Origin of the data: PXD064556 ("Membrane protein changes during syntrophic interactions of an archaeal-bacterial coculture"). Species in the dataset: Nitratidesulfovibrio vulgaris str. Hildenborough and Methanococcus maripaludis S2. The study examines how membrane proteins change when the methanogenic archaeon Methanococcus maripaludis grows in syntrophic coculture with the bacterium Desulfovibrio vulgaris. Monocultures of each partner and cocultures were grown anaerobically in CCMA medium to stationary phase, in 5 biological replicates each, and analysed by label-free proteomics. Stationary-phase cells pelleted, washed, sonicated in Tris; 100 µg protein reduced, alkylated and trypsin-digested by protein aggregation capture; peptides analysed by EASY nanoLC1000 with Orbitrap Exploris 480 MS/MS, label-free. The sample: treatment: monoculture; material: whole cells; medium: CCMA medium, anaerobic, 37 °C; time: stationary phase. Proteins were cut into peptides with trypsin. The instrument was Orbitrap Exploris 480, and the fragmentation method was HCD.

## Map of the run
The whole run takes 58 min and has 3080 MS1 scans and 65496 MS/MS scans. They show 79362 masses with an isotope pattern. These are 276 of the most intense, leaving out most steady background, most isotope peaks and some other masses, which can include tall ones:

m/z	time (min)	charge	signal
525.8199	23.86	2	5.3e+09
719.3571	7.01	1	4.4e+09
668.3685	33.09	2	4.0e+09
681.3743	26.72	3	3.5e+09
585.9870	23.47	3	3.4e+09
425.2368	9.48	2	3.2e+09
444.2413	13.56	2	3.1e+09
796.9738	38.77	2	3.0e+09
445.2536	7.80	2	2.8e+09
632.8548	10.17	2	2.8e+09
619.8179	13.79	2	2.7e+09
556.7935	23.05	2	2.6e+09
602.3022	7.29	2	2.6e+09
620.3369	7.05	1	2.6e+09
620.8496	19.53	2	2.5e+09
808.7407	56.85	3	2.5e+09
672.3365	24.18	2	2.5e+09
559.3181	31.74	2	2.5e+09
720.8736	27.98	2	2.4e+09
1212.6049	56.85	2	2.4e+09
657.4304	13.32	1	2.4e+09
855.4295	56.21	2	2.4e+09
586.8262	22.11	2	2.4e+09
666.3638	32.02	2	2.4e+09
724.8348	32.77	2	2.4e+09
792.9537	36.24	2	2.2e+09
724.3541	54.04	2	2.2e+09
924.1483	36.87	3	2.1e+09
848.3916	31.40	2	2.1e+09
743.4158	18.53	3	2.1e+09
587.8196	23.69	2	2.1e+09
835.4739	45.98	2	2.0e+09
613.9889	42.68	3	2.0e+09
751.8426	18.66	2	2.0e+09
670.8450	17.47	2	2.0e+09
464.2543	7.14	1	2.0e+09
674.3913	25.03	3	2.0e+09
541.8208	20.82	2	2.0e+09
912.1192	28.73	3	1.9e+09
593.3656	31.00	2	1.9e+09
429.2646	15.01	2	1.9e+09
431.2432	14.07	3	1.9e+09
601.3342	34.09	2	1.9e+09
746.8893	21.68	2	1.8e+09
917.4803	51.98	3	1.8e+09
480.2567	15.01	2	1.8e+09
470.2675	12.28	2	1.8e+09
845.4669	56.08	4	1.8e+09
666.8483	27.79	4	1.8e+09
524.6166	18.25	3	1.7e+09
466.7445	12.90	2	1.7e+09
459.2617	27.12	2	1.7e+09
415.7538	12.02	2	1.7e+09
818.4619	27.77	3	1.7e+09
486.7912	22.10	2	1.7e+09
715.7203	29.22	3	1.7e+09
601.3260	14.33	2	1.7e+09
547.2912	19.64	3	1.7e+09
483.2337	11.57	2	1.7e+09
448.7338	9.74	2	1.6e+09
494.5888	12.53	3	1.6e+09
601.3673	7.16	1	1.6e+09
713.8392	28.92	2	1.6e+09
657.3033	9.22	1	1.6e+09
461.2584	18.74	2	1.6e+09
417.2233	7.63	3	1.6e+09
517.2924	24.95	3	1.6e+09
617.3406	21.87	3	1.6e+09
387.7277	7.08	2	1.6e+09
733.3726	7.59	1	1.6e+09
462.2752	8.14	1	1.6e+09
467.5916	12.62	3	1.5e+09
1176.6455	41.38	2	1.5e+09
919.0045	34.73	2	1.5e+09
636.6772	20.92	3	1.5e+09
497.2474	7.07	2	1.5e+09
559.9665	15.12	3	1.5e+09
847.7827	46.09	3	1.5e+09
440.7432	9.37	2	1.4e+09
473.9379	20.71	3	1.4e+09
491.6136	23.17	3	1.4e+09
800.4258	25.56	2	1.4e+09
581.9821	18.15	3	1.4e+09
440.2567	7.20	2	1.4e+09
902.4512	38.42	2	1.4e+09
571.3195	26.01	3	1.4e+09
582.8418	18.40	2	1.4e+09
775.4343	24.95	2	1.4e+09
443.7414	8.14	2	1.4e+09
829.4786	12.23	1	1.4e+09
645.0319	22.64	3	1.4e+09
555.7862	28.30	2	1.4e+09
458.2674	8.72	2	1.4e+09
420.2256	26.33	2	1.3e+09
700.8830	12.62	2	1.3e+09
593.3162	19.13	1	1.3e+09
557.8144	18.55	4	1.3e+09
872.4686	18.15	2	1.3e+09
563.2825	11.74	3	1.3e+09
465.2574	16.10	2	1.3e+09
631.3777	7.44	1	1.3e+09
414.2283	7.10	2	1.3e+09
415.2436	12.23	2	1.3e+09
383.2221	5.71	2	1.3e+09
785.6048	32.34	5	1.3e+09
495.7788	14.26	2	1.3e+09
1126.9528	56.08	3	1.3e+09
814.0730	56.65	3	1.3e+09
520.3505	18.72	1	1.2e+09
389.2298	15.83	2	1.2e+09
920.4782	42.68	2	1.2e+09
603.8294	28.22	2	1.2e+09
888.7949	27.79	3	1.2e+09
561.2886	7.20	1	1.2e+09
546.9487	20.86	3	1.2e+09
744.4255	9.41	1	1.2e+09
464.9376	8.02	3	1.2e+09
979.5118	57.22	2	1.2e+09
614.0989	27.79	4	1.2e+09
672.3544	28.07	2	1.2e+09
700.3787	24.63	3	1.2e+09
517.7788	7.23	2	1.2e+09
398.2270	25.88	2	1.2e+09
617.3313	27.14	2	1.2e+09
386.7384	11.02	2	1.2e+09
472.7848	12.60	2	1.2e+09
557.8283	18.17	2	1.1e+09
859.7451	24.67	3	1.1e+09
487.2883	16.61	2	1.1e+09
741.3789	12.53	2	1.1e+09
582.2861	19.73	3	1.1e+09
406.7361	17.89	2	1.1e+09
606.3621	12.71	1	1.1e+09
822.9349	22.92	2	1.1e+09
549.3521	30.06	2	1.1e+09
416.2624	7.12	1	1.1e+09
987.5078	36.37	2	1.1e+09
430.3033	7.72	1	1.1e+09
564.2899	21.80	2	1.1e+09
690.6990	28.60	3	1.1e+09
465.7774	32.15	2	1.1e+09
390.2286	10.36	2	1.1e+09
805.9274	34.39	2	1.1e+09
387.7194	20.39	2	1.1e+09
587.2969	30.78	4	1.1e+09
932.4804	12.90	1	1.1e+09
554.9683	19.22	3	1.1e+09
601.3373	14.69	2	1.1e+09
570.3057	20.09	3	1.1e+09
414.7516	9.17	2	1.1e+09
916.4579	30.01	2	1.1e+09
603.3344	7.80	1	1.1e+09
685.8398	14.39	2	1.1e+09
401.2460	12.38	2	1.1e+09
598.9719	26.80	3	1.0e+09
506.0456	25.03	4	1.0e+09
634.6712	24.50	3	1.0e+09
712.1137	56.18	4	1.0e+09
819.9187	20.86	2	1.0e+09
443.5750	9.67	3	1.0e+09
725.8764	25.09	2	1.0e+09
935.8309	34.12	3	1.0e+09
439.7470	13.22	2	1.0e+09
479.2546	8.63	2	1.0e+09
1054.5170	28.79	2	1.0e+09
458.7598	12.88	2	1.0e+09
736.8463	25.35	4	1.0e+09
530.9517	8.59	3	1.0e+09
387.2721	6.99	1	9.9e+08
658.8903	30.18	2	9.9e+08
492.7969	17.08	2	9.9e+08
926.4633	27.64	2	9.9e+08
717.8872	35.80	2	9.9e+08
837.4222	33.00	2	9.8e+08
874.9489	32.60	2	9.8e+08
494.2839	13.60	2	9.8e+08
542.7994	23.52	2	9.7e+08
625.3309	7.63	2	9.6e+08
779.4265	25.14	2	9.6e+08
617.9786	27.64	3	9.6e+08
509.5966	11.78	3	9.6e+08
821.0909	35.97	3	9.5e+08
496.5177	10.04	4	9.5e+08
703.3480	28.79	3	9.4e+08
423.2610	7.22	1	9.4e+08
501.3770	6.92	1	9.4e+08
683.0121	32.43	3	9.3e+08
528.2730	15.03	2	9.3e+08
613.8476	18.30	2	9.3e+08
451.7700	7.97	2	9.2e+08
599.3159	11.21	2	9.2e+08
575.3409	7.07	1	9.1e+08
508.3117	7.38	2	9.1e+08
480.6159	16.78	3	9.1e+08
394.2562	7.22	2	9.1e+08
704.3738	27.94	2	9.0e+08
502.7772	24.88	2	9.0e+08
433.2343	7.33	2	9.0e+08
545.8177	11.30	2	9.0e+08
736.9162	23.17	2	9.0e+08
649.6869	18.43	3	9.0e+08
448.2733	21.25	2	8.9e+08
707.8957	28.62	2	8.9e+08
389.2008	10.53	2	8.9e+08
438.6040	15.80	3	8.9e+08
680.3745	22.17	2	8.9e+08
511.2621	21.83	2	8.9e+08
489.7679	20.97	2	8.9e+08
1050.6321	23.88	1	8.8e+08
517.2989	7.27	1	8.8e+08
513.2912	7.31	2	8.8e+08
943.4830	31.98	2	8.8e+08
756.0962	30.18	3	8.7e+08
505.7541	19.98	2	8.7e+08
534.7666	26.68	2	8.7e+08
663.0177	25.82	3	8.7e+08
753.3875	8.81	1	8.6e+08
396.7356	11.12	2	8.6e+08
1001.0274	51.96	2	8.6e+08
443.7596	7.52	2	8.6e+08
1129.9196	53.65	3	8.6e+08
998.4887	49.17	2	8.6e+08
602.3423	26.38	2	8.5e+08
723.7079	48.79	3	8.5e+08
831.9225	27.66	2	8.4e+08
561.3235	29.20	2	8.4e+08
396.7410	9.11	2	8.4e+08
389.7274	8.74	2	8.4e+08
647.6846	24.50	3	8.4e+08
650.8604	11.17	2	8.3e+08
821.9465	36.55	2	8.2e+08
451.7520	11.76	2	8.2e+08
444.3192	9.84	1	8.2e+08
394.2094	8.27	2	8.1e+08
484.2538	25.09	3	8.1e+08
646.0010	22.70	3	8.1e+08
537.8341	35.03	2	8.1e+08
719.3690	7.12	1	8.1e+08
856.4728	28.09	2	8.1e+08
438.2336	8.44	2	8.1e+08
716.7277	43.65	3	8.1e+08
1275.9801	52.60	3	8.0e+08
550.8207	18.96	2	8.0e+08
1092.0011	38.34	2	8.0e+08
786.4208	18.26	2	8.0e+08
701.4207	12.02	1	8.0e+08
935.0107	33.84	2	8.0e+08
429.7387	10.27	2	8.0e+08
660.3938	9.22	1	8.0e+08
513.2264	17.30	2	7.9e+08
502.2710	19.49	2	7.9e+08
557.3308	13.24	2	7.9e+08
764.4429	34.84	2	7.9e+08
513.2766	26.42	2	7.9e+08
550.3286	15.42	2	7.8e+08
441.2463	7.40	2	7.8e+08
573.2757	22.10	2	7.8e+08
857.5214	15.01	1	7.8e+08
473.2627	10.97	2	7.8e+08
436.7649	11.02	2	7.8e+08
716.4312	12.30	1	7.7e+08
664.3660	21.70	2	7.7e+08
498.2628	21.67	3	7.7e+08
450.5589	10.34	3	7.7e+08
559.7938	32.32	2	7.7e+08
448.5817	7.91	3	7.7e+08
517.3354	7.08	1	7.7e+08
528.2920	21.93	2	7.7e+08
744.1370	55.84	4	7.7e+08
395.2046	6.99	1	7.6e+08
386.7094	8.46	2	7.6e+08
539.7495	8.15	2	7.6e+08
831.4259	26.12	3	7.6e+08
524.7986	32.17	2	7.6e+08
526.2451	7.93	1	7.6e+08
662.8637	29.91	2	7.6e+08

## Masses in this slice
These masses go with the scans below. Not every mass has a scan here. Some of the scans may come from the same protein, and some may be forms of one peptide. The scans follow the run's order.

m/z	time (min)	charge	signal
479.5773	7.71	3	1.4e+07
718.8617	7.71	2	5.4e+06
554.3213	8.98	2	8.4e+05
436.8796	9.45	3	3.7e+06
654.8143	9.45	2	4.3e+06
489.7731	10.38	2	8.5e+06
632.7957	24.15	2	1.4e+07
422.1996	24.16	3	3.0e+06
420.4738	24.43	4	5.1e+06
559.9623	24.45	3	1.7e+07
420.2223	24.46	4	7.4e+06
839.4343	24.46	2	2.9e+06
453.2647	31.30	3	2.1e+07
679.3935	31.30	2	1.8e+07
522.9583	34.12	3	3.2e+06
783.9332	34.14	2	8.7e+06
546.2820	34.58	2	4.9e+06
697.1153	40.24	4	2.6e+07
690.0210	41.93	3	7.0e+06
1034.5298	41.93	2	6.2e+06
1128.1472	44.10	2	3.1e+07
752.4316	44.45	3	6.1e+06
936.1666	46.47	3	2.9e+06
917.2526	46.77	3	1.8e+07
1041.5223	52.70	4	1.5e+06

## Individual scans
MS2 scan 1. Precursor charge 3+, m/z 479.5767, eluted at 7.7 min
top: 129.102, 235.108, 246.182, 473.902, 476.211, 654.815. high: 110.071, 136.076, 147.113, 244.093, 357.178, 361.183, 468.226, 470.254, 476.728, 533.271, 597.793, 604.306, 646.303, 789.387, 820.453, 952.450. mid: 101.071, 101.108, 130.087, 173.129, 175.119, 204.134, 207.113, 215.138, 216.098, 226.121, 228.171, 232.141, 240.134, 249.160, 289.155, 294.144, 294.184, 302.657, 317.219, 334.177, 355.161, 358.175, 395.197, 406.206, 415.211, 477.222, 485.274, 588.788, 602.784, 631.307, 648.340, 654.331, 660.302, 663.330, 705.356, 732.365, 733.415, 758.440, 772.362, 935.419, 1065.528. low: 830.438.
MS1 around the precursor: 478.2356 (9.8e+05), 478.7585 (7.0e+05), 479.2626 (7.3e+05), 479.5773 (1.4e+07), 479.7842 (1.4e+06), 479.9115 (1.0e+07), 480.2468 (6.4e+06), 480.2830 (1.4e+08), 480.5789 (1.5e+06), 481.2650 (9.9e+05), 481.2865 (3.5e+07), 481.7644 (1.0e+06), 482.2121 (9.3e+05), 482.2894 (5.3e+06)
Labelled peaks: {"y1": 175.12, "y2": 232.14, "y3": 361.18, "y4": 476.21, "y5": 604.31, "y5++": 302.66, "y6": 732.37, "y7": 789.39, "y7++": 395.20, "y8": 952.45, "y8++": 476.73, "y9": 1065.53, "y9++": 533.27, "y10++": 597.79, "y11++": 654.82, "b4": 485.27, "b5": 648.34, "b6": 705.36, "y5-NH3++": 294.14, "y6-NH3++": 358.18, "y7-NH3": 772.36, "y8-NH3": 935.42, "y10-H2O++": 588.79, "y11-NH3++": 646.30, "b2-NH3": 226.12, "b3-NH3": 355.16, "b5-NH3": 631.31, "a1": 101.11, "precursor-NH3+++": 473.90, "int(NE-CO)": 216.10, "int(NE)": 244.09, "int(LYG)": 334.18, "int(NEL)": 357.18, "immonium Q": 101.07, "immonium Y": 136.08}
Best candidate: KNELYGQKDEGR - 99%
From: 2-hydroxyglutaryl-CoA dehydratase (Component D) related protein (MMP0346, Q6M0C5)

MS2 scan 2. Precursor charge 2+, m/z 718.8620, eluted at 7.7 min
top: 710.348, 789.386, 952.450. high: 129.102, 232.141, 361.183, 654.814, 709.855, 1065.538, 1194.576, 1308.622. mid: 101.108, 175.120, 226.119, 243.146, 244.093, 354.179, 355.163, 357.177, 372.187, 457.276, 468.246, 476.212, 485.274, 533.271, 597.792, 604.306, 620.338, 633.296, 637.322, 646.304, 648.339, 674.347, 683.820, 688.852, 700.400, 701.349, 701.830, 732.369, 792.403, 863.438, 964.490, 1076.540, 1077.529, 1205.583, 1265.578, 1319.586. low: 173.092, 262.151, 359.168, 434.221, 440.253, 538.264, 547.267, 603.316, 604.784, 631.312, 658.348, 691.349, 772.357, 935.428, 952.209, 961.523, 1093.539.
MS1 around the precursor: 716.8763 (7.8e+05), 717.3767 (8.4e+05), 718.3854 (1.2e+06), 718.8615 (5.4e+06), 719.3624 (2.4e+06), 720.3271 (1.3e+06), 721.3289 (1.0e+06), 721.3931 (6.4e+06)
The same neutral mass as scan 1, at another charge and at about the same time. Shared peaks include that scan's y5, y6, y7, y8, y9, y9++, y10++ and y11++.
Labelled peaks: {"y1": 175.12, "y2": 232.14, "y3": 361.18, "y4": 476.21, "y5": 604.31, "y6": 732.37, "y7": 789.39, "y8": 952.45, "y9": 1065.54, "y9++": 533.27, "y10": 1194.58, "y10++": 597.79, "y11": 1308.62, "y11++": 654.81, "b2": 243.15, "b3": 372.19, "b4": 485.27, "b5": 648.34, "b9": 1076.54, "b10": 1205.58, "y7-NH3": 772.36, "y8-NH3": 935.43, "y11-NH3++": 646.30, "b2-NH3": 226.12, "b3-H2O": 354.18, "b3-NH3": 355.16, "b4-NH3": 468.25, "b5-NH3": 631.31, "a1": 101.11, "a4": 457.28, "a5": 620.34, "precursor-H2O++": 709.86, "precursor-NH3++": 710.35, "int(NE)": 244.09, "int(NEL)": 357.18}
Best candidate: KNELYGQKDEGR - 99%
From: 2-hydroxyglutaryl-CoA dehydratase (Component D) related protein (MMP0346, Q6M0C5)

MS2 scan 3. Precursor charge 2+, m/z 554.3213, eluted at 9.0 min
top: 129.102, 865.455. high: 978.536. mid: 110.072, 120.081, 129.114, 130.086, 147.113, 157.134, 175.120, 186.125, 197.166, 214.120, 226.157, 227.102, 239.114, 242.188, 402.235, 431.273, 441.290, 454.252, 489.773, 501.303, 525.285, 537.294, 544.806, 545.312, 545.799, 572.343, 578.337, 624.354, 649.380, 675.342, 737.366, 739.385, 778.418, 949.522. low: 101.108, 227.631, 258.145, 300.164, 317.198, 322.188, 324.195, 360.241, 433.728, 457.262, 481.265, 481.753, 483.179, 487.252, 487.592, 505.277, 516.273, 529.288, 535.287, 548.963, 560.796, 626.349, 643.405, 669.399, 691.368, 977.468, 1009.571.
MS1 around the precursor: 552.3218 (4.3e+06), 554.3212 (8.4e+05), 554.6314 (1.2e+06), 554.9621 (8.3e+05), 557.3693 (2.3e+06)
Labelled peaks: {"y1": 147.11, "y3": 360.24, "y4": 431.27, "y5": 578.34, "y6": 649.38, "y7": 778.42, "y8": 865.46, "y9": 978.54, "y9++": 489.77, "b2": 242.19, "y1-H2O": 129.10, "y1-NH3": 130.09, "y9-NH3++": 481.27, "a1": 101.11, "precursor-H2O++": 544.81, "precursor-NH3++": 545.31, "immonium F": 120.08, "immonium R": 129.11}
Best candidate: KISEAFAGRK via the M+1 peak - 99%
From: 2-hydroxyglutaryl-CoA dehydratase (Component D) related protein (MMP0346, Q6M0C5)

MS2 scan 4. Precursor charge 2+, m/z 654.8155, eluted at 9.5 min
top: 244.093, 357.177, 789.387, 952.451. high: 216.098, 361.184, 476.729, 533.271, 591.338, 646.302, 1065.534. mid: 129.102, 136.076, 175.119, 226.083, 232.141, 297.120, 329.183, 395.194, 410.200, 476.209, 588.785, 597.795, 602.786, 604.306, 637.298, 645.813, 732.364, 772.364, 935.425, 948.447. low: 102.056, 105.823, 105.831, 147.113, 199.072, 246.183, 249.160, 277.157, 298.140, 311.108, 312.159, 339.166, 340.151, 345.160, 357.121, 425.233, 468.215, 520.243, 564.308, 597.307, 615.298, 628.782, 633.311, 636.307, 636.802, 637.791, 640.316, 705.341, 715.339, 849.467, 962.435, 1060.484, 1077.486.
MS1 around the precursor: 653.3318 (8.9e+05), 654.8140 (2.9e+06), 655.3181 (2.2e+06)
Against scan 1, this peptide measures about 128.09 Da lighter. Recurring here: scan 1's y6, y7, y7++, y8, y8++, y9, y9++ and y10++. Shifted by that mass: that scan's b4 to 357.18 (b3 here), b5 to 520.24 (b4 here).
Labelled peaks: {"y1": 175.12, "y2": 232.14, "y3": 361.18, "y4": 476.21, "y5": 604.31, "y6": 732.36, "y7": 789.39, "y7++": 395.19, "y8": 952.45, "y8++": 476.73, "y9": 1065.53, "y9++": 533.27, "y10++": 597.80, "b2": 244.09, "b3": 357.18, "b4": 520.24, "b8": 948.45, "b9": 1077.49, "y6-NH3": 715.34, "y7-NH3": 772.36, "y8-NH3": 935.43, "y8-NH3++": 468.22, "y10-H2O++": 588.79, "b2-H2O": 226.08, "b3-H2O": 339.17, "b3-NH3": 340.15, "a2": 216.10, "a3": 329.18, "precursor-H2O++": 645.81, "precursor-NH3++": 646.30, "int(LY-CO)": 249.16, "int(LY)": 277.16, "immonium E": 102.06, "immonium Y": 136.08}
Best candidate: NELYGQKDEGR - 99%
From: 2-hydroxyglutaryl-CoA dehydratase (Component D) related protein (MMP0346, Q6M0C5)

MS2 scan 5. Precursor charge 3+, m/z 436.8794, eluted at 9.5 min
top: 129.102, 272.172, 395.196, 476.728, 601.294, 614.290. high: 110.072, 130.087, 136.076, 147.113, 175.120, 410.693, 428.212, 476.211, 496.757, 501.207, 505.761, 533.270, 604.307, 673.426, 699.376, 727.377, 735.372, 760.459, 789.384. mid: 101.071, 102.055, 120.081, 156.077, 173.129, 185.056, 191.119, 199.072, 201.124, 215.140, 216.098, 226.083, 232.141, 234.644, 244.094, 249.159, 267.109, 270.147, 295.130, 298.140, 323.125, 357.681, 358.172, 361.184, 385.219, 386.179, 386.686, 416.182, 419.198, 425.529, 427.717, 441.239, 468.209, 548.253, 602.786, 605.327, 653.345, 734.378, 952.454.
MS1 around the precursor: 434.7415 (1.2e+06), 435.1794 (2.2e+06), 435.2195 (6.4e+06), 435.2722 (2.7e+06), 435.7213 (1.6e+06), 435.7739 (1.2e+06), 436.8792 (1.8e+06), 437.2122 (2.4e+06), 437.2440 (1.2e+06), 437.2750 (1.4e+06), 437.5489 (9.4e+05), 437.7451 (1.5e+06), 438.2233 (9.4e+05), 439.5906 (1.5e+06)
Same neutral mass as scan 4, in a different charge state and at about the same time. The peaks in common include that scan's y3, y4, y5, y7, y7++, y8, y8++ and y9++.
Labelled peaks: {"y1": 175.12, "y2": 232.14, "y3": 361.18, "y4": 476.21, "y5": 604.31, "y7": 789.38, "y7++": 395.20, "y8": 952.45, "y8++": 476.73, "y9++": 533.27, "b2": 244.09, "y6-H2O++": 357.68, "y6-NH3++": 358.17, "y7-NH3++": 386.69, "b2-H2O": 226.08, "a2": 216.10, "immonium Q": 101.07, "immonium E": 102.06, "immonium Y": 136.08}
Best candidate: NELYGQKDEGR - 99%
From: 2-hydroxyglutaryl-CoA dehydratase (Component D) related protein (MMP0346, Q6M0C5)

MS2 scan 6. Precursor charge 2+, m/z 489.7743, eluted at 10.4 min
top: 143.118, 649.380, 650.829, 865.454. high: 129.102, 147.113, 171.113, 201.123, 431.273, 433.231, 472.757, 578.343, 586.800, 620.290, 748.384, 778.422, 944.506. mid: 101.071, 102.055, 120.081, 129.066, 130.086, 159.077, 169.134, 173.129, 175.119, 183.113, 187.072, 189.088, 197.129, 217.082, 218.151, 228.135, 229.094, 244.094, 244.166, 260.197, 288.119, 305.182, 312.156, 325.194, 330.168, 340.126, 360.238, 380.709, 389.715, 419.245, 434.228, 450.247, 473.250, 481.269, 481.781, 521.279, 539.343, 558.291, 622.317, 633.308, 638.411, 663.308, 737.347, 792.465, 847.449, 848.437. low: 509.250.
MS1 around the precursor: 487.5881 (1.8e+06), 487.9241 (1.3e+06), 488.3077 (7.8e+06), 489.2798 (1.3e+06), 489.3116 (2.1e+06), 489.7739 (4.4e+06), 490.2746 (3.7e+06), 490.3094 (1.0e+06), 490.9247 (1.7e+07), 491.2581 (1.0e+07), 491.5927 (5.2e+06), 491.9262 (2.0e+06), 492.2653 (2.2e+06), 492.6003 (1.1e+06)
Labelled peaks: {"y1": 147.11, "y3": 360.24, "y4": 431.27, "y5": 578.34, "y6": 649.38, "y6++": 325.19, "y7": 778.42, "y7++": 389.72, "y8": 865.45, "y8++": 433.23, "b2": 201.12, "b3": 330.17, "y1-H2O": 129.10, "y1-NH3": 130.09, "y7-H2O++": 380.71, "y8-H2O": 847.45, "b2-H2O": 183.11, "b3-H2O": 312.16, "a2": 173.13, "int(SEA)": 288.12, "immonium E": 102.06, "immonium F": 120.08}
Best candidate: ISEAFAGRK - 99%
From: 2-hydroxyglutaryl-CoA dehydratase (Component D) related protein (MMP0346, Q6M0C5)

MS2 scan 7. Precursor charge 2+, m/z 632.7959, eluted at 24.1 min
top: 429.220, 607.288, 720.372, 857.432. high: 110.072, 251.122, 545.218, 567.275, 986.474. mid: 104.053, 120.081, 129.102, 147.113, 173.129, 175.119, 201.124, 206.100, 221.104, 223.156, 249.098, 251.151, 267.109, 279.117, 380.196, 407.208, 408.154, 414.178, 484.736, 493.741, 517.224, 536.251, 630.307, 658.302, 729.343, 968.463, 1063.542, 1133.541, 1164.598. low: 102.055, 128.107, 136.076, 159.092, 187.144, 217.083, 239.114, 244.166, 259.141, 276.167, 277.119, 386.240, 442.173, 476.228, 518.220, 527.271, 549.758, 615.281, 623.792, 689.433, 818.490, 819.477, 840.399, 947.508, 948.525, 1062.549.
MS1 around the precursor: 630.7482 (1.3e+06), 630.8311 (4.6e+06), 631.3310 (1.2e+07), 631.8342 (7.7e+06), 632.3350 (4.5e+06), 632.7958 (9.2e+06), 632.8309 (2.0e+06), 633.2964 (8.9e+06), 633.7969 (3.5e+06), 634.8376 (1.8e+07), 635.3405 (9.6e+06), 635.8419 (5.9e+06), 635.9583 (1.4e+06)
Labelled peaks: {"y1": 175.12, "y2": 276.17, "y3": 407.21, "y4": 536.25, "y5": 607.29, "y6": 720.37, "y7": 857.43, "y7++": 429.22, "y8": 986.47, "y8++": 493.74, "y9": 1133.54, "y9++": 567.28, "b2": 279.12, "b4": 545.22, "b5": 658.30, "b6": 729.34, "y2-NH3": 259.14, "y7-NH3": 840.40, "y8-H2O": 968.46, "y8-H2O++": 484.74, "a2": 251.12, "a4": 517.22, "a5": 630.31, "precursor-H2O++": 623.79, "int(HL-CO)": 223.16, "int(EH-CO)": 239.11, "int(EH-H2O)": 249.10, "int(HL)": 251.15, "int(EH)": 267.11, "int(FE)": 277.12, "int(EHL)": 380.20, "int(FEH)": 414.18, "immonium E": 102.06, "immonium M": 104.05, "immonium H": 110.07, "immonium F": 120.08}
Best candidate: MFEHLAEMTR - 99%
From: 2-hydroxyglutaryl-CoA dehydratase (Component D) related protein (MMP0346, Q6M0C5)

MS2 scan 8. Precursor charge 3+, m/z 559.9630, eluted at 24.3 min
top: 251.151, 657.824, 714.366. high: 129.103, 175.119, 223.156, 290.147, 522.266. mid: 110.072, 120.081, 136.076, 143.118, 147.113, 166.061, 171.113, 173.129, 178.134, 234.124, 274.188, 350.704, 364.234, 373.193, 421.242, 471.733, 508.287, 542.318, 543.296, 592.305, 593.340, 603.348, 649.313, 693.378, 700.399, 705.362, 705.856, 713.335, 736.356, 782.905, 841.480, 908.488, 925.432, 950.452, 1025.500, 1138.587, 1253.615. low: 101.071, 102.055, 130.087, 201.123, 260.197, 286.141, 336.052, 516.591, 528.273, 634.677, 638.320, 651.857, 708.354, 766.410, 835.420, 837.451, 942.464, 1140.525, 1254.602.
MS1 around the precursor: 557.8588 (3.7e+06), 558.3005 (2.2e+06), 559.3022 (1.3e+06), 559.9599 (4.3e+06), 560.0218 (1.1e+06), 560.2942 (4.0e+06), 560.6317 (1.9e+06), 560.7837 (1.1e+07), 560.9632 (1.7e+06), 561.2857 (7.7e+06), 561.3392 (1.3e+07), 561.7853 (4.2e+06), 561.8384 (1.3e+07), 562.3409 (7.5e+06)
Labelled peaks: {"y1": 175.12, "y2": 290.15, "y5": 708.35, "y7": 942.46, "y7++": 471.73, "y8++": 528.27, "y9++": 592.31, "y10++": 657.82, "y11++": 714.37, "y12++": 782.91, "y12+++": 522.27, "b2": 251.15, "b3": 364.23, "y7-NH3": 925.43, "y10-NH3++": 649.31, "y11-H2O++": 705.36, "y11-NH3++": 705.86, "a2": 223.16, "int(IMQ)": 373.19, "immonium Q": 101.07, "immonium H": 110.07, "immonium F": 120.08}
Best candidate: LHIMQLPHFRDDR - 99%
From: 2-hydroxyglutaryl-CoA dehydratase (Component D) related protein (MMP0346, Q6M0C5)

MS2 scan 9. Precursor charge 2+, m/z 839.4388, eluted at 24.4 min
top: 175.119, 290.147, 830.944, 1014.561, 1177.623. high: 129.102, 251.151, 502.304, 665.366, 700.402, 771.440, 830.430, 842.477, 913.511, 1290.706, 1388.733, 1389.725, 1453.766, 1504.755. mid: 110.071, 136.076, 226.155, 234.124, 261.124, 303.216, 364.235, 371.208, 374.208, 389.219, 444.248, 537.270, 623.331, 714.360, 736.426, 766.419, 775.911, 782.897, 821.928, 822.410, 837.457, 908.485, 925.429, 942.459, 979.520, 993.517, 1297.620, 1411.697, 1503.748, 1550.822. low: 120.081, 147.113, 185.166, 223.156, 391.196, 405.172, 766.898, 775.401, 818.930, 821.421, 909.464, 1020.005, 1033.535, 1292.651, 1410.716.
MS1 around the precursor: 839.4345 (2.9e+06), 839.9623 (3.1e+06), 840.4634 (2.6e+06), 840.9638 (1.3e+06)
Same neutral mass as scan 8, at another charge and at about the same time. Shared peaks include scan 8's b2, b3, y1, y2, y7, y11++ and y12++.
Labelled peaks: {"y1": 175.12, "y2": 290.15, "y3": 405.17, "y7": 942.46, "y11++": 714.36, "y12++": 782.90, "b2": 251.15, "b3": 364.24, "b5": 623.33, "b6": 736.43, "b11": 1388.73, "b12": 1503.75, "y7-NH3": 925.43, "y10-NH3": 1297.62, "y11-NH3": 1410.72, "a2": 223.16, "precursor-H2O++": 830.43, "immonium H": 110.07, "immonium F": 120.08, "b12 iso1": 1504.76}
Best candidate: LHIMQLPHFRDDR - 99%
From: 2-hydroxyglutaryl-CoA dehydratase (Component D) related protein (MMP0346, Q6M0C5)
Likely interfering peptide: KPYLYTAAAPSEIVR (2+), giving b2 226.16, b3 389.22, b4 502.30, b5 665.37, y6 700.40, b6 766.42, y7 771.44, b7 837.46, y8 842.48, b8 908.49, y9 913.51, y10 1014.56, y11 1177.62, y12 1290.71, b12 1292.65, y13 1453.77, y14 1550.82

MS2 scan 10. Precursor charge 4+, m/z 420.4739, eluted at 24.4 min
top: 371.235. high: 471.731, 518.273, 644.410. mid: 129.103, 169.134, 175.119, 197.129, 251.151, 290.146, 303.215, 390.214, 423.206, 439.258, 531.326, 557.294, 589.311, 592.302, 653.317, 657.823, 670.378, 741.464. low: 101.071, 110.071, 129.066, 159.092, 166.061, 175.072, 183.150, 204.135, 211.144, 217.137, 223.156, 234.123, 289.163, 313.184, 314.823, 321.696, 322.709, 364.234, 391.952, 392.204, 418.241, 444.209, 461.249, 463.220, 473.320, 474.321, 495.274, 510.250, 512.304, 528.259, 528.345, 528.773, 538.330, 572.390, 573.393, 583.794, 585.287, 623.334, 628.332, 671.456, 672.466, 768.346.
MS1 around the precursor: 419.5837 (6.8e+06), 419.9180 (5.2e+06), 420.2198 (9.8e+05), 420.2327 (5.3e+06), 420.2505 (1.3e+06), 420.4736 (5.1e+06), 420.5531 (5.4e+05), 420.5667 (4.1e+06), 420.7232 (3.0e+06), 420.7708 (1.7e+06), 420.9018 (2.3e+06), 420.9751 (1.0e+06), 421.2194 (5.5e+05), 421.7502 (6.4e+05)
Labelled peaks: {"y1": 175.12, "y2": 290.15, "y6++": 423.21, "y7++": 471.73, "y7+++": 314.82, "y9++": 592.30, "y10++": 657.82, "y12++++": 391.95, "b2": 251.15, "b3": 364.23, "b4": 495.27, "b5": 623.33, "y7-NH3++": 463.22, "y9-NH3++": 583.79, "a2": 223.16, "int(HIMQ)": 510.25, "int(PHFRD)": 653.32, "int(PHFRDD)": 768.35, "immonium Q": 101.07, "immonium H": 110.07, "y12++++ iso1": 392.20}
Best candidate: LHIMQLPHFRDDR via the M+1 peak - 99%
From: 2-hydroxyglutaryl-CoA dehydratase (Component D) related protein (MMP0346, Q6M0C5)

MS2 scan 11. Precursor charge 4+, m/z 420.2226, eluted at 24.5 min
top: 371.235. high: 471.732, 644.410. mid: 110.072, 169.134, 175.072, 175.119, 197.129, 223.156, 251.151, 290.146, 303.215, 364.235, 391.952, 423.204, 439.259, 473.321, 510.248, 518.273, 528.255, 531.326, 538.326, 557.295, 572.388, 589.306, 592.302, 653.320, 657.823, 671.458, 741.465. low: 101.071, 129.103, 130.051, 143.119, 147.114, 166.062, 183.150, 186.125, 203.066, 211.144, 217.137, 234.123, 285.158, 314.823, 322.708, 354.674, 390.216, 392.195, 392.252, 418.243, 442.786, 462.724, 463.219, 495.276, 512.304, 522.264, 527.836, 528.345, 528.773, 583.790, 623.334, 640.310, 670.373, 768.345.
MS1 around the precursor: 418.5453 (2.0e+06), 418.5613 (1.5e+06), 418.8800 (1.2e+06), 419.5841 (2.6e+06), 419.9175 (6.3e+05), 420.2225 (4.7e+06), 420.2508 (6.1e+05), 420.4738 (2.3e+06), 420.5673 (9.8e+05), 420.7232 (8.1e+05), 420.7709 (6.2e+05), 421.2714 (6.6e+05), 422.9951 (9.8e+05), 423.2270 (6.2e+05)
The same neutral mass as scan 9, in a different charge state and at about the same time. The peaks in common include that scan's b2, b3, b5, y1 and y2.
Labelled peaks: {"y1": 175.12, "y2": 290.15, "y5++": 354.67, "y6++": 423.20, "y7++": 471.73, "y7+++": 314.82, "y9++": 592.30, "y10++": 657.82, "y12+++": 522.26, "y12++++": 391.95, "b2": 251.15, "b3": 364.24, "b4": 495.28, "b5": 623.33, "y7-H2O++": 462.72, "y7-NH3++": 463.22, "y9-NH3++": 583.79, "a2": 223.16, "int(HIMQ)": 510.25, "int(PHFRD)": 653.32, "int(PHFRDD)": 768.35, "immonium Q": 101.07, "immonium H": 110.07}
Best candidate: LHIMQLPHFRDDR - 99%
From: 2-hydroxyglutaryl-CoA dehydratase (Component D) related protein (MMP0346, Q6M0C5)
Likely interfering peptide: IKAEDIAGAWGK (3+), giving y1 147.11, y3 390.22, y5 518.27, b5 557.30, y6 589.31, b6 670.37

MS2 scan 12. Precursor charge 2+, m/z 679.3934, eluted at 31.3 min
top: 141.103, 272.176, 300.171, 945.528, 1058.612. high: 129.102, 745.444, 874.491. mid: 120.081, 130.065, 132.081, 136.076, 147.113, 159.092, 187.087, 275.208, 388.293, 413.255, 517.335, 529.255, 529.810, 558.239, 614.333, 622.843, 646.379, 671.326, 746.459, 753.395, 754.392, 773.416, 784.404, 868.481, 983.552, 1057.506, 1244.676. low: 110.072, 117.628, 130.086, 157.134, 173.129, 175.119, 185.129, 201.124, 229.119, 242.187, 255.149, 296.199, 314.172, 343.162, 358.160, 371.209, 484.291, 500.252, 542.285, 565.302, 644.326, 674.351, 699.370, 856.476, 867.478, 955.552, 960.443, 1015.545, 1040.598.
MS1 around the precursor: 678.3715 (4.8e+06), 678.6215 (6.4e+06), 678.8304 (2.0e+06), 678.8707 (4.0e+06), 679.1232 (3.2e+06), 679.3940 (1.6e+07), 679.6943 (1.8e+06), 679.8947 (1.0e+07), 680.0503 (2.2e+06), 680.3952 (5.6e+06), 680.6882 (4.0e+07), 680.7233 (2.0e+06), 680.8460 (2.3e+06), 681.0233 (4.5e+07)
Labelled peaks: {"y1": 147.11, "y2": 275.21, "y3": 388.29, "y4": 517.34, "y5": 646.38, "y6": 745.44, "y7": 874.49, "y8": 945.53, "y9": 1058.61, "y9++": 529.81, "y10++": 622.84, "b2": 300.17, "b3": 413.26, "b4": 484.29, "y1-H2O": 129.10, "y1-NH3": 130.09, "y7-H2O": 856.48, "y9-H2O": 1040.60, "y10-NH3++": 614.33, "a2": 272.18, "int(LA-CO)": 157.13, "int(LA)": 185.13, "int(EV-CO)": 201.12, "int(EV)": 229.12, "int(LK)": 242.19, "int(LAE)": 314.17, "int(EVE)": 358.16, "int(WLA)": 371.21, "int(WLAE)": 500.25, "immonium W": 159.09}
Best candidate: LWLAEVEELKK - 99%
From: 2-hydroxyglutaryl-CoA dehydratase (Component D) related protein (MMP0346, Q6M0C5)

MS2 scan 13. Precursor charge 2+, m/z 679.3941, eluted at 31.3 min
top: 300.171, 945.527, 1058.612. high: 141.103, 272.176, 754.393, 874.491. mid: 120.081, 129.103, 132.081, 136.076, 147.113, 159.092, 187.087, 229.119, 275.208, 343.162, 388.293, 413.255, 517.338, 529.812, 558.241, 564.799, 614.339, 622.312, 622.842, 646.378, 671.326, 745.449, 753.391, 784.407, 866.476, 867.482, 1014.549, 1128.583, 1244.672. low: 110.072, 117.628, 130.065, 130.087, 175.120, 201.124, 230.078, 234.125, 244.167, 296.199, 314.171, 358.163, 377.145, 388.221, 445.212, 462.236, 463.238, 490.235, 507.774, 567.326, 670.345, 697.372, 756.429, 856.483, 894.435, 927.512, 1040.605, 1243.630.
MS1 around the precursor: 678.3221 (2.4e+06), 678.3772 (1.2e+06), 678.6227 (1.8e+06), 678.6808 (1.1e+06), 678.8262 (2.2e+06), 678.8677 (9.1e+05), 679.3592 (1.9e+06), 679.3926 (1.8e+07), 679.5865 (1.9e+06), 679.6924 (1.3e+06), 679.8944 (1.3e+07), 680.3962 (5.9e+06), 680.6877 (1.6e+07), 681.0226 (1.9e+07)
Same precursor as scan 12 and at about the same time. Shared peaks include scan 12's y3, y4, y5, y6, y7, y8, y9 and y9++.
Labelled peaks: {"y1": 147.11, "y2": 275.21, "y3": 388.29, "y4": 517.34, "y5": 646.38, "y6": 745.45, "y7": 874.49, "y8": 945.53, "y9": 1058.61, "y9++": 529.81, "b2": 300.17, "b3": 413.26, "y1-H2O": 129.10, "y1-NH3": 130.09, "y7-H2O": 856.48, "y8-H2O": 927.51, "y9-H2O": 1040.61, "y10-NH3++": 614.34, "a2": 272.18, "int(EV-CO)": 201.12, "int(EV)": 229.12, "int(LAE)": 314.17, "int(EVE)": 358.16, "immonium W": 159.09}
Best candidate: LWLAEVEELKK - 99%
From: 2-hydroxyglutaryl-CoA dehydratase (Component D) related protein (MMP0346, Q6M0C5)

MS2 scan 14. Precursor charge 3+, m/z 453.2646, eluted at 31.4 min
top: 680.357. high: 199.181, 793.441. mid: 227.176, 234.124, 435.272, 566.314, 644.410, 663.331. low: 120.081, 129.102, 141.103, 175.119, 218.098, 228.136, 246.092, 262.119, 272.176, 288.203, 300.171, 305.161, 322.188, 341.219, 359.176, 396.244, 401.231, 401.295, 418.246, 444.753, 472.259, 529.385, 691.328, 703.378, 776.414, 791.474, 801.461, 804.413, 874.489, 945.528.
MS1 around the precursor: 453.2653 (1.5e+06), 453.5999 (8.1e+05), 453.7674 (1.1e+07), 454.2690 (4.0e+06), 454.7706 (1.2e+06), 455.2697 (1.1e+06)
Same neutral mass as scan 12, at another charge and at about the same time. Shared peaks include scan 12's b2, y7 and y8.
Labelled peaks: {"y7": 874.49, "y8": 945.53, "b2": 300.17, "y1-H2O": 129.10, "a2": 272.18}
Best candidate: LWLAEVEELKK - 80%; other - 20%
From: 2-hydroxyglutaryl-CoA dehydratase (Component D) related protein (MMP0346, Q6M0C5), if the peptide is right

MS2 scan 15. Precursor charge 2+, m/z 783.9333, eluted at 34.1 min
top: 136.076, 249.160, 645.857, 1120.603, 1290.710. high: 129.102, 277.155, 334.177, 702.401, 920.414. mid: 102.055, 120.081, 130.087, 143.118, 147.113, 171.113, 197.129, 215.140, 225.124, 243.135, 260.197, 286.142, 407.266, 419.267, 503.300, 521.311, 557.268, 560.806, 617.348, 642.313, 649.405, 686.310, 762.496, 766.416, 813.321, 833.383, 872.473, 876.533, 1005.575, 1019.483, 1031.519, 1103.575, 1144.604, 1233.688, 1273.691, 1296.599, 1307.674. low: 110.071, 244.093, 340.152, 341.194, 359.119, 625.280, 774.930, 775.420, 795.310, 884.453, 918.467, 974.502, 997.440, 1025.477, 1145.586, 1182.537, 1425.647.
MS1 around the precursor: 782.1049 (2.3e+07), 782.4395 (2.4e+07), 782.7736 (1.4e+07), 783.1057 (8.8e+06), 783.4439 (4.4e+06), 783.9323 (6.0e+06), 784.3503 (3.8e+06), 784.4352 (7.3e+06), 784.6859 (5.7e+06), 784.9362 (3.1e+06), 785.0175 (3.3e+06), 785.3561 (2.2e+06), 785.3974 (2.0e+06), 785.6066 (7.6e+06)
Labelled peaks: {"y1": 147.11, "y2": 260.20, "y3": 407.27, "y4": 521.31, "y5": 649.41, "y6": 762.50, "y7": 876.53, "y8": 1005.58, "y9": 1120.60, "y9++": 560.81, "y10": 1233.69, "y10++": 617.35, "y11": 1290.71, "y11++": 645.86, "y12++": 702.40, "b2": 277.16, "b3": 334.18, "b8": 918.47, "b11": 1307.67, "y1-H2O": 129.10, "y1-NH3": 130.09, "y4-H2O": 503.30, "y9-NH3": 1103.58, "y11-NH3": 1273.69, "a2": 249.16, "precursor-H2O++": 774.93, "precursor-NH3++": 775.42, "int(IG-CO)": 143.12, "int(IG)": 171.11, "int(EN)": 244.09, "int(GID)": 286.14, "int(DEN)": 359.12, "immonium E": 102.06, "immonium F": 120.08, "immonium Y": 136.08}
Best candidate: YIGIDENIKNFLK - 99%
From: Metallo-beta-lactamase domain-containing protein (MMP0581, Q6LZP3)
Likely interfering peptide: EIDPDNELENYVSFETDGHK (3+), giving b2 243.14, y3 341.19, y5 557.27, y6 686.31, y7 833.38, y8 920.41, y9 1019.48

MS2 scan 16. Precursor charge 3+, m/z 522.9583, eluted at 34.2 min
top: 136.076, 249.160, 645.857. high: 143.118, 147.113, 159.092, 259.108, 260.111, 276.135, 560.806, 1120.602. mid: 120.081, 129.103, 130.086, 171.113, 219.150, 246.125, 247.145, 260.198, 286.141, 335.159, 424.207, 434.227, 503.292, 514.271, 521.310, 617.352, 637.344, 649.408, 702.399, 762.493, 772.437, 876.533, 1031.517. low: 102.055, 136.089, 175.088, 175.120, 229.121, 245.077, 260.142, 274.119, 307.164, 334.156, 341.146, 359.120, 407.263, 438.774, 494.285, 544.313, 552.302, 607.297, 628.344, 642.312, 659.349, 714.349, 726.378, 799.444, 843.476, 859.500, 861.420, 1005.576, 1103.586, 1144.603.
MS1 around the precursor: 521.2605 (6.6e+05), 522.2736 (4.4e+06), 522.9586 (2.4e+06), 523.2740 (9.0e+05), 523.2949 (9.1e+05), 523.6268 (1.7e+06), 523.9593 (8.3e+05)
The same neutral mass as scan 15, at another charge and at about the same time. Recurring here: scan 15's y6, y7, y8, y9, y9++, y10++, y11++ and y12++.
Labelled peaks: {"y1": 147.11, "y2": 260.20, "y3": 407.26, "y4": 521.31, "y5": 649.41, "y6": 762.49, "y7": 876.53, "y7++": 438.77, "y8": 1005.58, "y8++": 503.29, "y9": 1120.60, "y9++": 560.81, "y10++": 617.35, "y11++": 645.86, "y12++": 702.40, "y1-H2O": 129.10, "y1-NH3": 130.09, "y7-NH3": 859.50, "y8-H2O++": 494.29, "y9-NH3": 1103.59, "y11-NH3++": 637.34, "a2": 249.16, "int(IG-CO)": 143.12, "int(IG)": 171.11, "int(ID)": 229.12, "int(DE)": 245.08, "int(GID)": 286.14, "int(DEN)": 359.12, "immonium E": 102.06, "immonium F": 120.08, "immonium Y": 136.08}
Best candidate: YIGIDENIKNFLK - 99%
From: Metallo-beta-lactamase domain-containing protein (MMP0581, Q6LZP3)

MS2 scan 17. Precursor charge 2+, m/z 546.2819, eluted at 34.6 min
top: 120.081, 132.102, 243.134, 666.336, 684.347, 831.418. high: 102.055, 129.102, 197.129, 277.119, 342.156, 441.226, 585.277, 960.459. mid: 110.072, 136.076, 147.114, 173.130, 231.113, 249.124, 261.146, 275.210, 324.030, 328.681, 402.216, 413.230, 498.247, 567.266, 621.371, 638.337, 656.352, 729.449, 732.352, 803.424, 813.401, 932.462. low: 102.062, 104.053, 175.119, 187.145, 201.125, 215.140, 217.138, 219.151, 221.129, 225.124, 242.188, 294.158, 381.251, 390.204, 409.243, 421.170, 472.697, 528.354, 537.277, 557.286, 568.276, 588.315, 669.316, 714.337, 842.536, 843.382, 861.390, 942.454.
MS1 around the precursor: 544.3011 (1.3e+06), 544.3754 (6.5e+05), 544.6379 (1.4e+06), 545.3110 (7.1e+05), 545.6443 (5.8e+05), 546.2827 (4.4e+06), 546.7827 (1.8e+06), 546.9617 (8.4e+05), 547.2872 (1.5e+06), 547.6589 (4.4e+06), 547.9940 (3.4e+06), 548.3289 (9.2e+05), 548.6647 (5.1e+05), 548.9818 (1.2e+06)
Labelled peaks: {"y1": 132.10, "y2": 261.15, "b3": 342.16, "b4": 441.23, "b5": 498.25, "b6": 585.28, "b7": 684.35, "b8": 831.42, "b9": 960.46, "y2-H2O": 243.13, "y3-H2O": 390.20, "b6-H2O": 567.27, "b7-H2O": 666.34, "b8-H2O": 813.40, "b9-H2O": 942.45, "a4": 413.23, "a6": 557.29, "a7": 656.35, "a8": 803.42, "a9": 932.46, "precursor-H2O++": 537.28, "int(FE-CO)": 249.12, "int(FE)": 277.12, "int(GHV)": 294.16, "immonium E": 102.06, "immonium H": 110.07, "immonium F": 120.08}
Best candidate: FGHVGSVFEI - 99%
From: Metallo-beta-lactamase domain-containing protein (MMP0581, Q6LZP3)

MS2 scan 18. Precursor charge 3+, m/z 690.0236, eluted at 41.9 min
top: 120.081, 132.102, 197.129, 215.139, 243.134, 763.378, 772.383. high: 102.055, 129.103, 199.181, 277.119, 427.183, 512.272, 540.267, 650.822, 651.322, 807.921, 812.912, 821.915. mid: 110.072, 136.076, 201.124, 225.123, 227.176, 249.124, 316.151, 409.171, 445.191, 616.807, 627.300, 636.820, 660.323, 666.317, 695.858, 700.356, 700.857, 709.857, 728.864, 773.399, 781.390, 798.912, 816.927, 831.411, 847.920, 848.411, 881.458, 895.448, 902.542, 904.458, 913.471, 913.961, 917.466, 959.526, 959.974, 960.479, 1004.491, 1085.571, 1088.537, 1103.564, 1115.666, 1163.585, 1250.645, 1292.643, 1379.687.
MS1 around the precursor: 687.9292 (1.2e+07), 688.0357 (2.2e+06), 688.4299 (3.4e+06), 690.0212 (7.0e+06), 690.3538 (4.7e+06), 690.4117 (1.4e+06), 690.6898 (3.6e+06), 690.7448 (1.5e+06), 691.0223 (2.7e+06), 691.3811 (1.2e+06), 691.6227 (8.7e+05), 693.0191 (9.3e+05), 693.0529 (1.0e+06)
Labelled peaks: {"y1": 132.10, "y6": 651.32, "y17++": 913.47, "b2": 243.13, "b4": 445.19, "b15++": 781.39, "b17++": 904.46, "b2-H2O": 225.12, "b4-H2O": 427.18, "b5-H2O": 540.27, "b6-H2O": 627.30, "b9-NH3": 960.48, "b11-H2O": 1163.59, "b12-H2O++": 650.82, "b13-H2O++": 700.36, "b13-NH3++": 700.86, "b14-H2O++": 728.86, "b15-H2O++": 772.38, "b16-H2O++": 821.92, "b17-H2O++": 895.45, "b18-H2O++": 959.97, "a1": 102.06, "a2": 215.14, "int(LS)": 201.12, "int(FE-CO)": 249.12, "int(FE)": 277.12, "int(LSD)": 316.15, "immonium H": 110.07, "immonium F": 120.08}
Best candidate: ELSDISGFKFGHVGSVFEI - 90%
From: Metallo-beta-lactamase domain-containing protein (MMP0581, Q6LZP3)

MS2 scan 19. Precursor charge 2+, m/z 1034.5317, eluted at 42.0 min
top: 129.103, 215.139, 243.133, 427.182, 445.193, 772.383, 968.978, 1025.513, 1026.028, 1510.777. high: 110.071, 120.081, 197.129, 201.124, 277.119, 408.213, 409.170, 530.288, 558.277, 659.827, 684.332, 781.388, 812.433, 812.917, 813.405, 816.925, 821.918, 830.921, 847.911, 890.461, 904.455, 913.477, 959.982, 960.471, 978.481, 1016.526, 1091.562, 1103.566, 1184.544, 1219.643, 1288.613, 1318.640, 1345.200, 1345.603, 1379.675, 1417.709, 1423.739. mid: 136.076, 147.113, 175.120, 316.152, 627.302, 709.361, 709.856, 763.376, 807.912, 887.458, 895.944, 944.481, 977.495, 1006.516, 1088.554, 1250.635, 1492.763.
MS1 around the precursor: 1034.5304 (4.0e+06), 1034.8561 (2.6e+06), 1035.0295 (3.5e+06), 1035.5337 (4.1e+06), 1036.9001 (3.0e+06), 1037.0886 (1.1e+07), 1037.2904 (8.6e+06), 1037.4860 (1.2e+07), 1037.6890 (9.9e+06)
The same neutral mass as scan 18, at another charge and at about the same time. Shared peaks include that scan's b2, b4, b15++ and b17++.
Labelled peaks: {"y3": 408.21, "y8": 887.46, "y9": 944.48, "y10": 1091.56, "y11": 1219.64, "y13": 1423.74, "y14": 1510.78, "y15++": 812.43, "b2": 243.13, "b4": 445.19, "b5": 558.28, "b9": 977.50, "b12": 1318.64, "b12++": 659.83, "b13": 1417.71, "b13++": 709.36, "b15++": 781.39, "b16++": 830.92, "b17++": 904.46, "b18++": 968.98, "y14-H2O": 1492.76, "b4-H2O": 427.18, "b6-H2O": 627.30, "b9-NH3": 960.47, "b15-H2O++": 772.38, "b16-H2O++": 821.92, "b17-NH3++": 895.94, "b18-H2O++": 959.98, "a2": 215.14, "precursor-H2O++": 1025.51, "int(LS)": 201.12, "int(FE)": 277.12, "int(LSD)": 316.15, "immonium H": 110.07, "immonium F": 120.08, "b13++ iso1": 709.86}
Best candidate: ELSDISGFKFGHVGSVFEI - 99%
From: Metallo-beta-lactamase domain-containing protein (MMP0581, Q6LZP3)

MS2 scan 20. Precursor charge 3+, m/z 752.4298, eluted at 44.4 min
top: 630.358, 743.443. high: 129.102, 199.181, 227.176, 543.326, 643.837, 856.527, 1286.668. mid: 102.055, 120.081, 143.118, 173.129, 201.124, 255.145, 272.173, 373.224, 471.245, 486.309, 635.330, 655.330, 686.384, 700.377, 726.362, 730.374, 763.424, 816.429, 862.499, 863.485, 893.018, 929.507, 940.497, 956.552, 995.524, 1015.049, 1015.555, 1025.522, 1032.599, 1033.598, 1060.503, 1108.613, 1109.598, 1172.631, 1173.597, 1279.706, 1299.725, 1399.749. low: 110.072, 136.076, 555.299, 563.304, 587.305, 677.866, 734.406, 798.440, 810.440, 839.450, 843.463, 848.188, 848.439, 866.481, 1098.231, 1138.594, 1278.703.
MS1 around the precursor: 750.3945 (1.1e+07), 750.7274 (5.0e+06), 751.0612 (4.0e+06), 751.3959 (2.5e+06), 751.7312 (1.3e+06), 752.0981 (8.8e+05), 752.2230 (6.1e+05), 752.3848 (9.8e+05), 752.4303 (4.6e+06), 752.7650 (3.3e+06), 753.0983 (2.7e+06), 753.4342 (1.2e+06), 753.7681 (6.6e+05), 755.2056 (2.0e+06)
Labelled peaks: {"y2": 272.17, "y4": 486.31, "y5": 543.33, "y6": 630.36, "y7": 743.44, "y8": 856.53, "y12": 1299.73, "y16++": 893.02, "y18++": 1015.05, "b2": 227.18, "b4": 471.25, "b7": 843.46, "b8": 956.55, "b10": 1172.63, "b11": 1286.67, "b11++": 643.84, "b12": 1399.75, "b12++": 700.38, "y2-NH3": 255.15, "b11-NH3++": 635.33, "a2": 199.18, "int(IS-CO)": 173.13, "int(IS)": 201.12, "int(PFK)": 373.22, "immonium E": 102.06, "immonium F": 120.08, "y18++ iso1": 1015.56}
Best candidate: LIEDPFKISENLIISGTIPR - 99%
From: Metallo-beta-lactamase domain-containing protein (MMP0581, Q6LZP3)
Likely interfering peptide: RLPVIDGDELLGIVTVSDITK (3+), giving y5 563.30, y7 763.42, b8 866.48, b9 995.52, y10 1032.60, b12 1278.70

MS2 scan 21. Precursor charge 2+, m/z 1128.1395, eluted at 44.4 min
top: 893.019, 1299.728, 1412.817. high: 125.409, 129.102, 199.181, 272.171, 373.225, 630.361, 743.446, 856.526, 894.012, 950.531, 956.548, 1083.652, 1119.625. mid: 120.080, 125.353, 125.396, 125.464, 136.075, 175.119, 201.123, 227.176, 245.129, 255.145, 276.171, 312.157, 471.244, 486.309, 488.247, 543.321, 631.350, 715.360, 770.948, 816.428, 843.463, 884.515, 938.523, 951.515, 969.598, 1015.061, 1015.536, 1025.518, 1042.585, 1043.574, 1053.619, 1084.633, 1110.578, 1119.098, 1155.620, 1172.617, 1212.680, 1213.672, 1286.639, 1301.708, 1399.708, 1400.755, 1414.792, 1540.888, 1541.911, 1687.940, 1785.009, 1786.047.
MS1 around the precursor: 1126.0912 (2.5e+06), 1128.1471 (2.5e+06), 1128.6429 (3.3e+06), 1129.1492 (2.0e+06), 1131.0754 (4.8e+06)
The same neutral mass as scan 20, at another charge and at about the same time. Recurring here: scan 20's y4, y5, y6, y7, y8, y12, y16++ and y18++.
Labelled peaks: {"y1": 175.12, "y2": 272.17, "y4": 486.31, "y5": 543.32, "y6": 630.36, "y7": 743.45, "y8": 856.53, "y9": 969.60, "y10": 1083.65, "y11": 1212.68, "y12": 1299.73, "y13": 1412.82, "y14": 1540.89, "y14++": 770.95, "y16": 1785.01, "y16++": 893.02, "y17++": 950.53, "y18++": 1015.06, "b2": 227.18, "b4": 471.24, "b6": 715.36, "b7": 843.46, "b8": 956.55, "b9": 1043.57, "b10": 1172.62, "b11": 1286.64, "y2-NH3": 255.15, "y16-NH3++": 884.52, "b8-H2O": 938.52, "a2": 199.18, "precursor-NH3++": 1119.63, "int(IS)": 201.12, "int(PF)": 245.13, "int(FK)": 276.17, "int(PFK)": 373.23, "int(DPFK)": 488.25, "immonium F": 120.08}
Best candidate: LIEDPFKISENLIISGTIPR - 99%
From: Metallo-beta-lactamase domain-containing protein (MMP0581, Q6LZP3)

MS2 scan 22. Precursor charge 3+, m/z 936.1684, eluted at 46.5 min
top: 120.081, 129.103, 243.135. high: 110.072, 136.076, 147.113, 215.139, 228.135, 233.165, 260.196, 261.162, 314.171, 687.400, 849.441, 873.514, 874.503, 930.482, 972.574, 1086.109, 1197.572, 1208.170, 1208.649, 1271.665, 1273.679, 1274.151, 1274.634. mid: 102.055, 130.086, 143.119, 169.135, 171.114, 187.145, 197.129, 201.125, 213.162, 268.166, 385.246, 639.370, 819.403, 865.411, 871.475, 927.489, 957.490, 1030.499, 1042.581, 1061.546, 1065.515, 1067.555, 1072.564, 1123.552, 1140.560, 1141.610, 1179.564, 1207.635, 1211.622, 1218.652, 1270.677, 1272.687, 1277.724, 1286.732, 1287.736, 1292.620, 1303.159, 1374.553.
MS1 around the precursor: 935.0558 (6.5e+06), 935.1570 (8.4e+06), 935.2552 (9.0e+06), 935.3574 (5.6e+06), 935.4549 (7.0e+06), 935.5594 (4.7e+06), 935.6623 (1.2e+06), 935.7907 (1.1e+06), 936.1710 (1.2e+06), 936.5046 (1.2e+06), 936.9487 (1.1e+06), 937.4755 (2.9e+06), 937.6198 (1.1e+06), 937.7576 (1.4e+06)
Labelled peaks: no ion series assigned
Best candidate: unknown

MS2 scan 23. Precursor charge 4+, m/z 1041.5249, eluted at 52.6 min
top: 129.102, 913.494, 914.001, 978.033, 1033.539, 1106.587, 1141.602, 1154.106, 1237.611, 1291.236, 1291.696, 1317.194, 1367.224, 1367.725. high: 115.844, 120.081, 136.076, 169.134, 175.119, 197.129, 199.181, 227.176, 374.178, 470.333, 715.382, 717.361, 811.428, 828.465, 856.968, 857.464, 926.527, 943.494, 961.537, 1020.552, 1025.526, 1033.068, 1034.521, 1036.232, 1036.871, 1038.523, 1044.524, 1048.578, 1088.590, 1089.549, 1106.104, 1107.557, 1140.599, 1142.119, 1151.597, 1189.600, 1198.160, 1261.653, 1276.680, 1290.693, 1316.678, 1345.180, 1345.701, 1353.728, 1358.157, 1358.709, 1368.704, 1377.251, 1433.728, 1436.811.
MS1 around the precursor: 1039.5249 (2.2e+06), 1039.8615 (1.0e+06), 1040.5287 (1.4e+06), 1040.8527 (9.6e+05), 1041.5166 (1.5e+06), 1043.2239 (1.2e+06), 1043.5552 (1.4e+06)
Labelled peaks: no ion series assigned
Best candidate: unknown

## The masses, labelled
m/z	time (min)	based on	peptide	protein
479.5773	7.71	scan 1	KNELYGQKDEGR	2-hydroxyglutaryl-CoA dehydratase (Component D) related protein (Q6M0C5)
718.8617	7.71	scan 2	KNELYGQKDEGR	2-hydroxyglutaryl-CoA dehydratase (Component D) related protein (Q6M0C5)
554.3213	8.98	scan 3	KISEAFAGRK via the M+1 peak	2-hydroxyglutaryl-CoA dehydratase (Component D) related protein (Q6M0C5)
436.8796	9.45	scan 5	NELYGQKDEGR	2-hydroxyglutaryl-CoA dehydratase (Component D) related protein (Q6M0C5)
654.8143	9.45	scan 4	NELYGQKDEGR	2-hydroxyglutaryl-CoA dehydratase (Component D) related protein (Q6M0C5)
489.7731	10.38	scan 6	ISEAFAGRK	2-hydroxyglutaryl-CoA dehydratase (Component D) related protein (Q6M0C5)
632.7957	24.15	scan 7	MFEHLAEMTR	2-hydroxyglutaryl-CoA dehydratase (Component D) related protein (Q6M0C5)
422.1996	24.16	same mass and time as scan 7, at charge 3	MFEHLAEMTR	2-hydroxyglutaryl-CoA dehydratase (Component D) related protein (Q6M0C5)
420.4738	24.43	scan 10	LHIMQLPHFRDDR via the M+1 peak	2-hydroxyglutaryl-CoA dehydratase (Component D) related protein (Q6M0C5)
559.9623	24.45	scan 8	LHIMQLPHFRDDR	2-hydroxyglutaryl-CoA dehydratase (Component D) related protein (Q6M0C5)
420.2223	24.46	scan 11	LHIMQLPHFRDDR	2-hydroxyglutaryl-CoA dehydratase (Component D) related protein (Q6M0C5)
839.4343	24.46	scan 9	LHIMQLPHFRDDR	2-hydroxyglutaryl-CoA dehydratase (Component D) related protein (Q6M0C5)
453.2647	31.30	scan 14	LWLAEVEELKK (uncertain)	2-hydroxyglutaryl-CoA dehydratase (Component D) related protein (Q6M0C5), if the peptide is right
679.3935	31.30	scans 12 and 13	LWLAEVEELKK	2-hydroxyglutaryl-CoA dehydratase (Component D) related protein (Q6M0C5)
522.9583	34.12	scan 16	YIGIDENIKNFLK	Metallo-beta-lactamase domain-containing protein (Q6LZP3)
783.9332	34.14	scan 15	YIGIDENIKNFLK	Metallo-beta-lactamase domain-containing protein (Q6LZP3)
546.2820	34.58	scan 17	FGHVGSVFEI	Metallo-beta-lactamase domain-containing protein (Q6LZP3)
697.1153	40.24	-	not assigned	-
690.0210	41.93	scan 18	ELSDISGFKFGHVGSVFEI	Metallo-beta-lactamase domain-containing protein (Q6LZP3)
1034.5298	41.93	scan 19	ELSDISGFKFGHVGSVFEI	Metallo-beta-lactamase domain-containing protein (Q6LZP3)
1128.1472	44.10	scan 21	LIEDPFKISENLIISGTIPR	Metallo-beta-lactamase domain-containing protein (Q6LZP3)
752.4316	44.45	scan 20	LIEDPFKISENLIISGTIPR	Metallo-beta-lactamase domain-containing protein (Q6LZP3)
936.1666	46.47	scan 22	not assigned	-
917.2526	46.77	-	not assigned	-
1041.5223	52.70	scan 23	not assigned	-

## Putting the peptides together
- Scans 1, 2, 3, 4, 5, 6, 7, 8, 9, 10, 11, 12 and 13: 7 peptides of 2-hydroxyglutaryl-CoA dehydratase (Component D) related protein (MMP0346, Q6M0C5). These scans cover residues 9-29, 110-132 and 136-146 of its 373 residues. Scan 14 may belong here too.
- Scans 15, 16, 17, 18, 19, 20 and 21: 4 peptides of Metallo-beta-lactamase domain-containing protein (MMP0581, Q6LZP3). These scans cover residues 103-115, 122-141 and 242-260 of its 260 residues.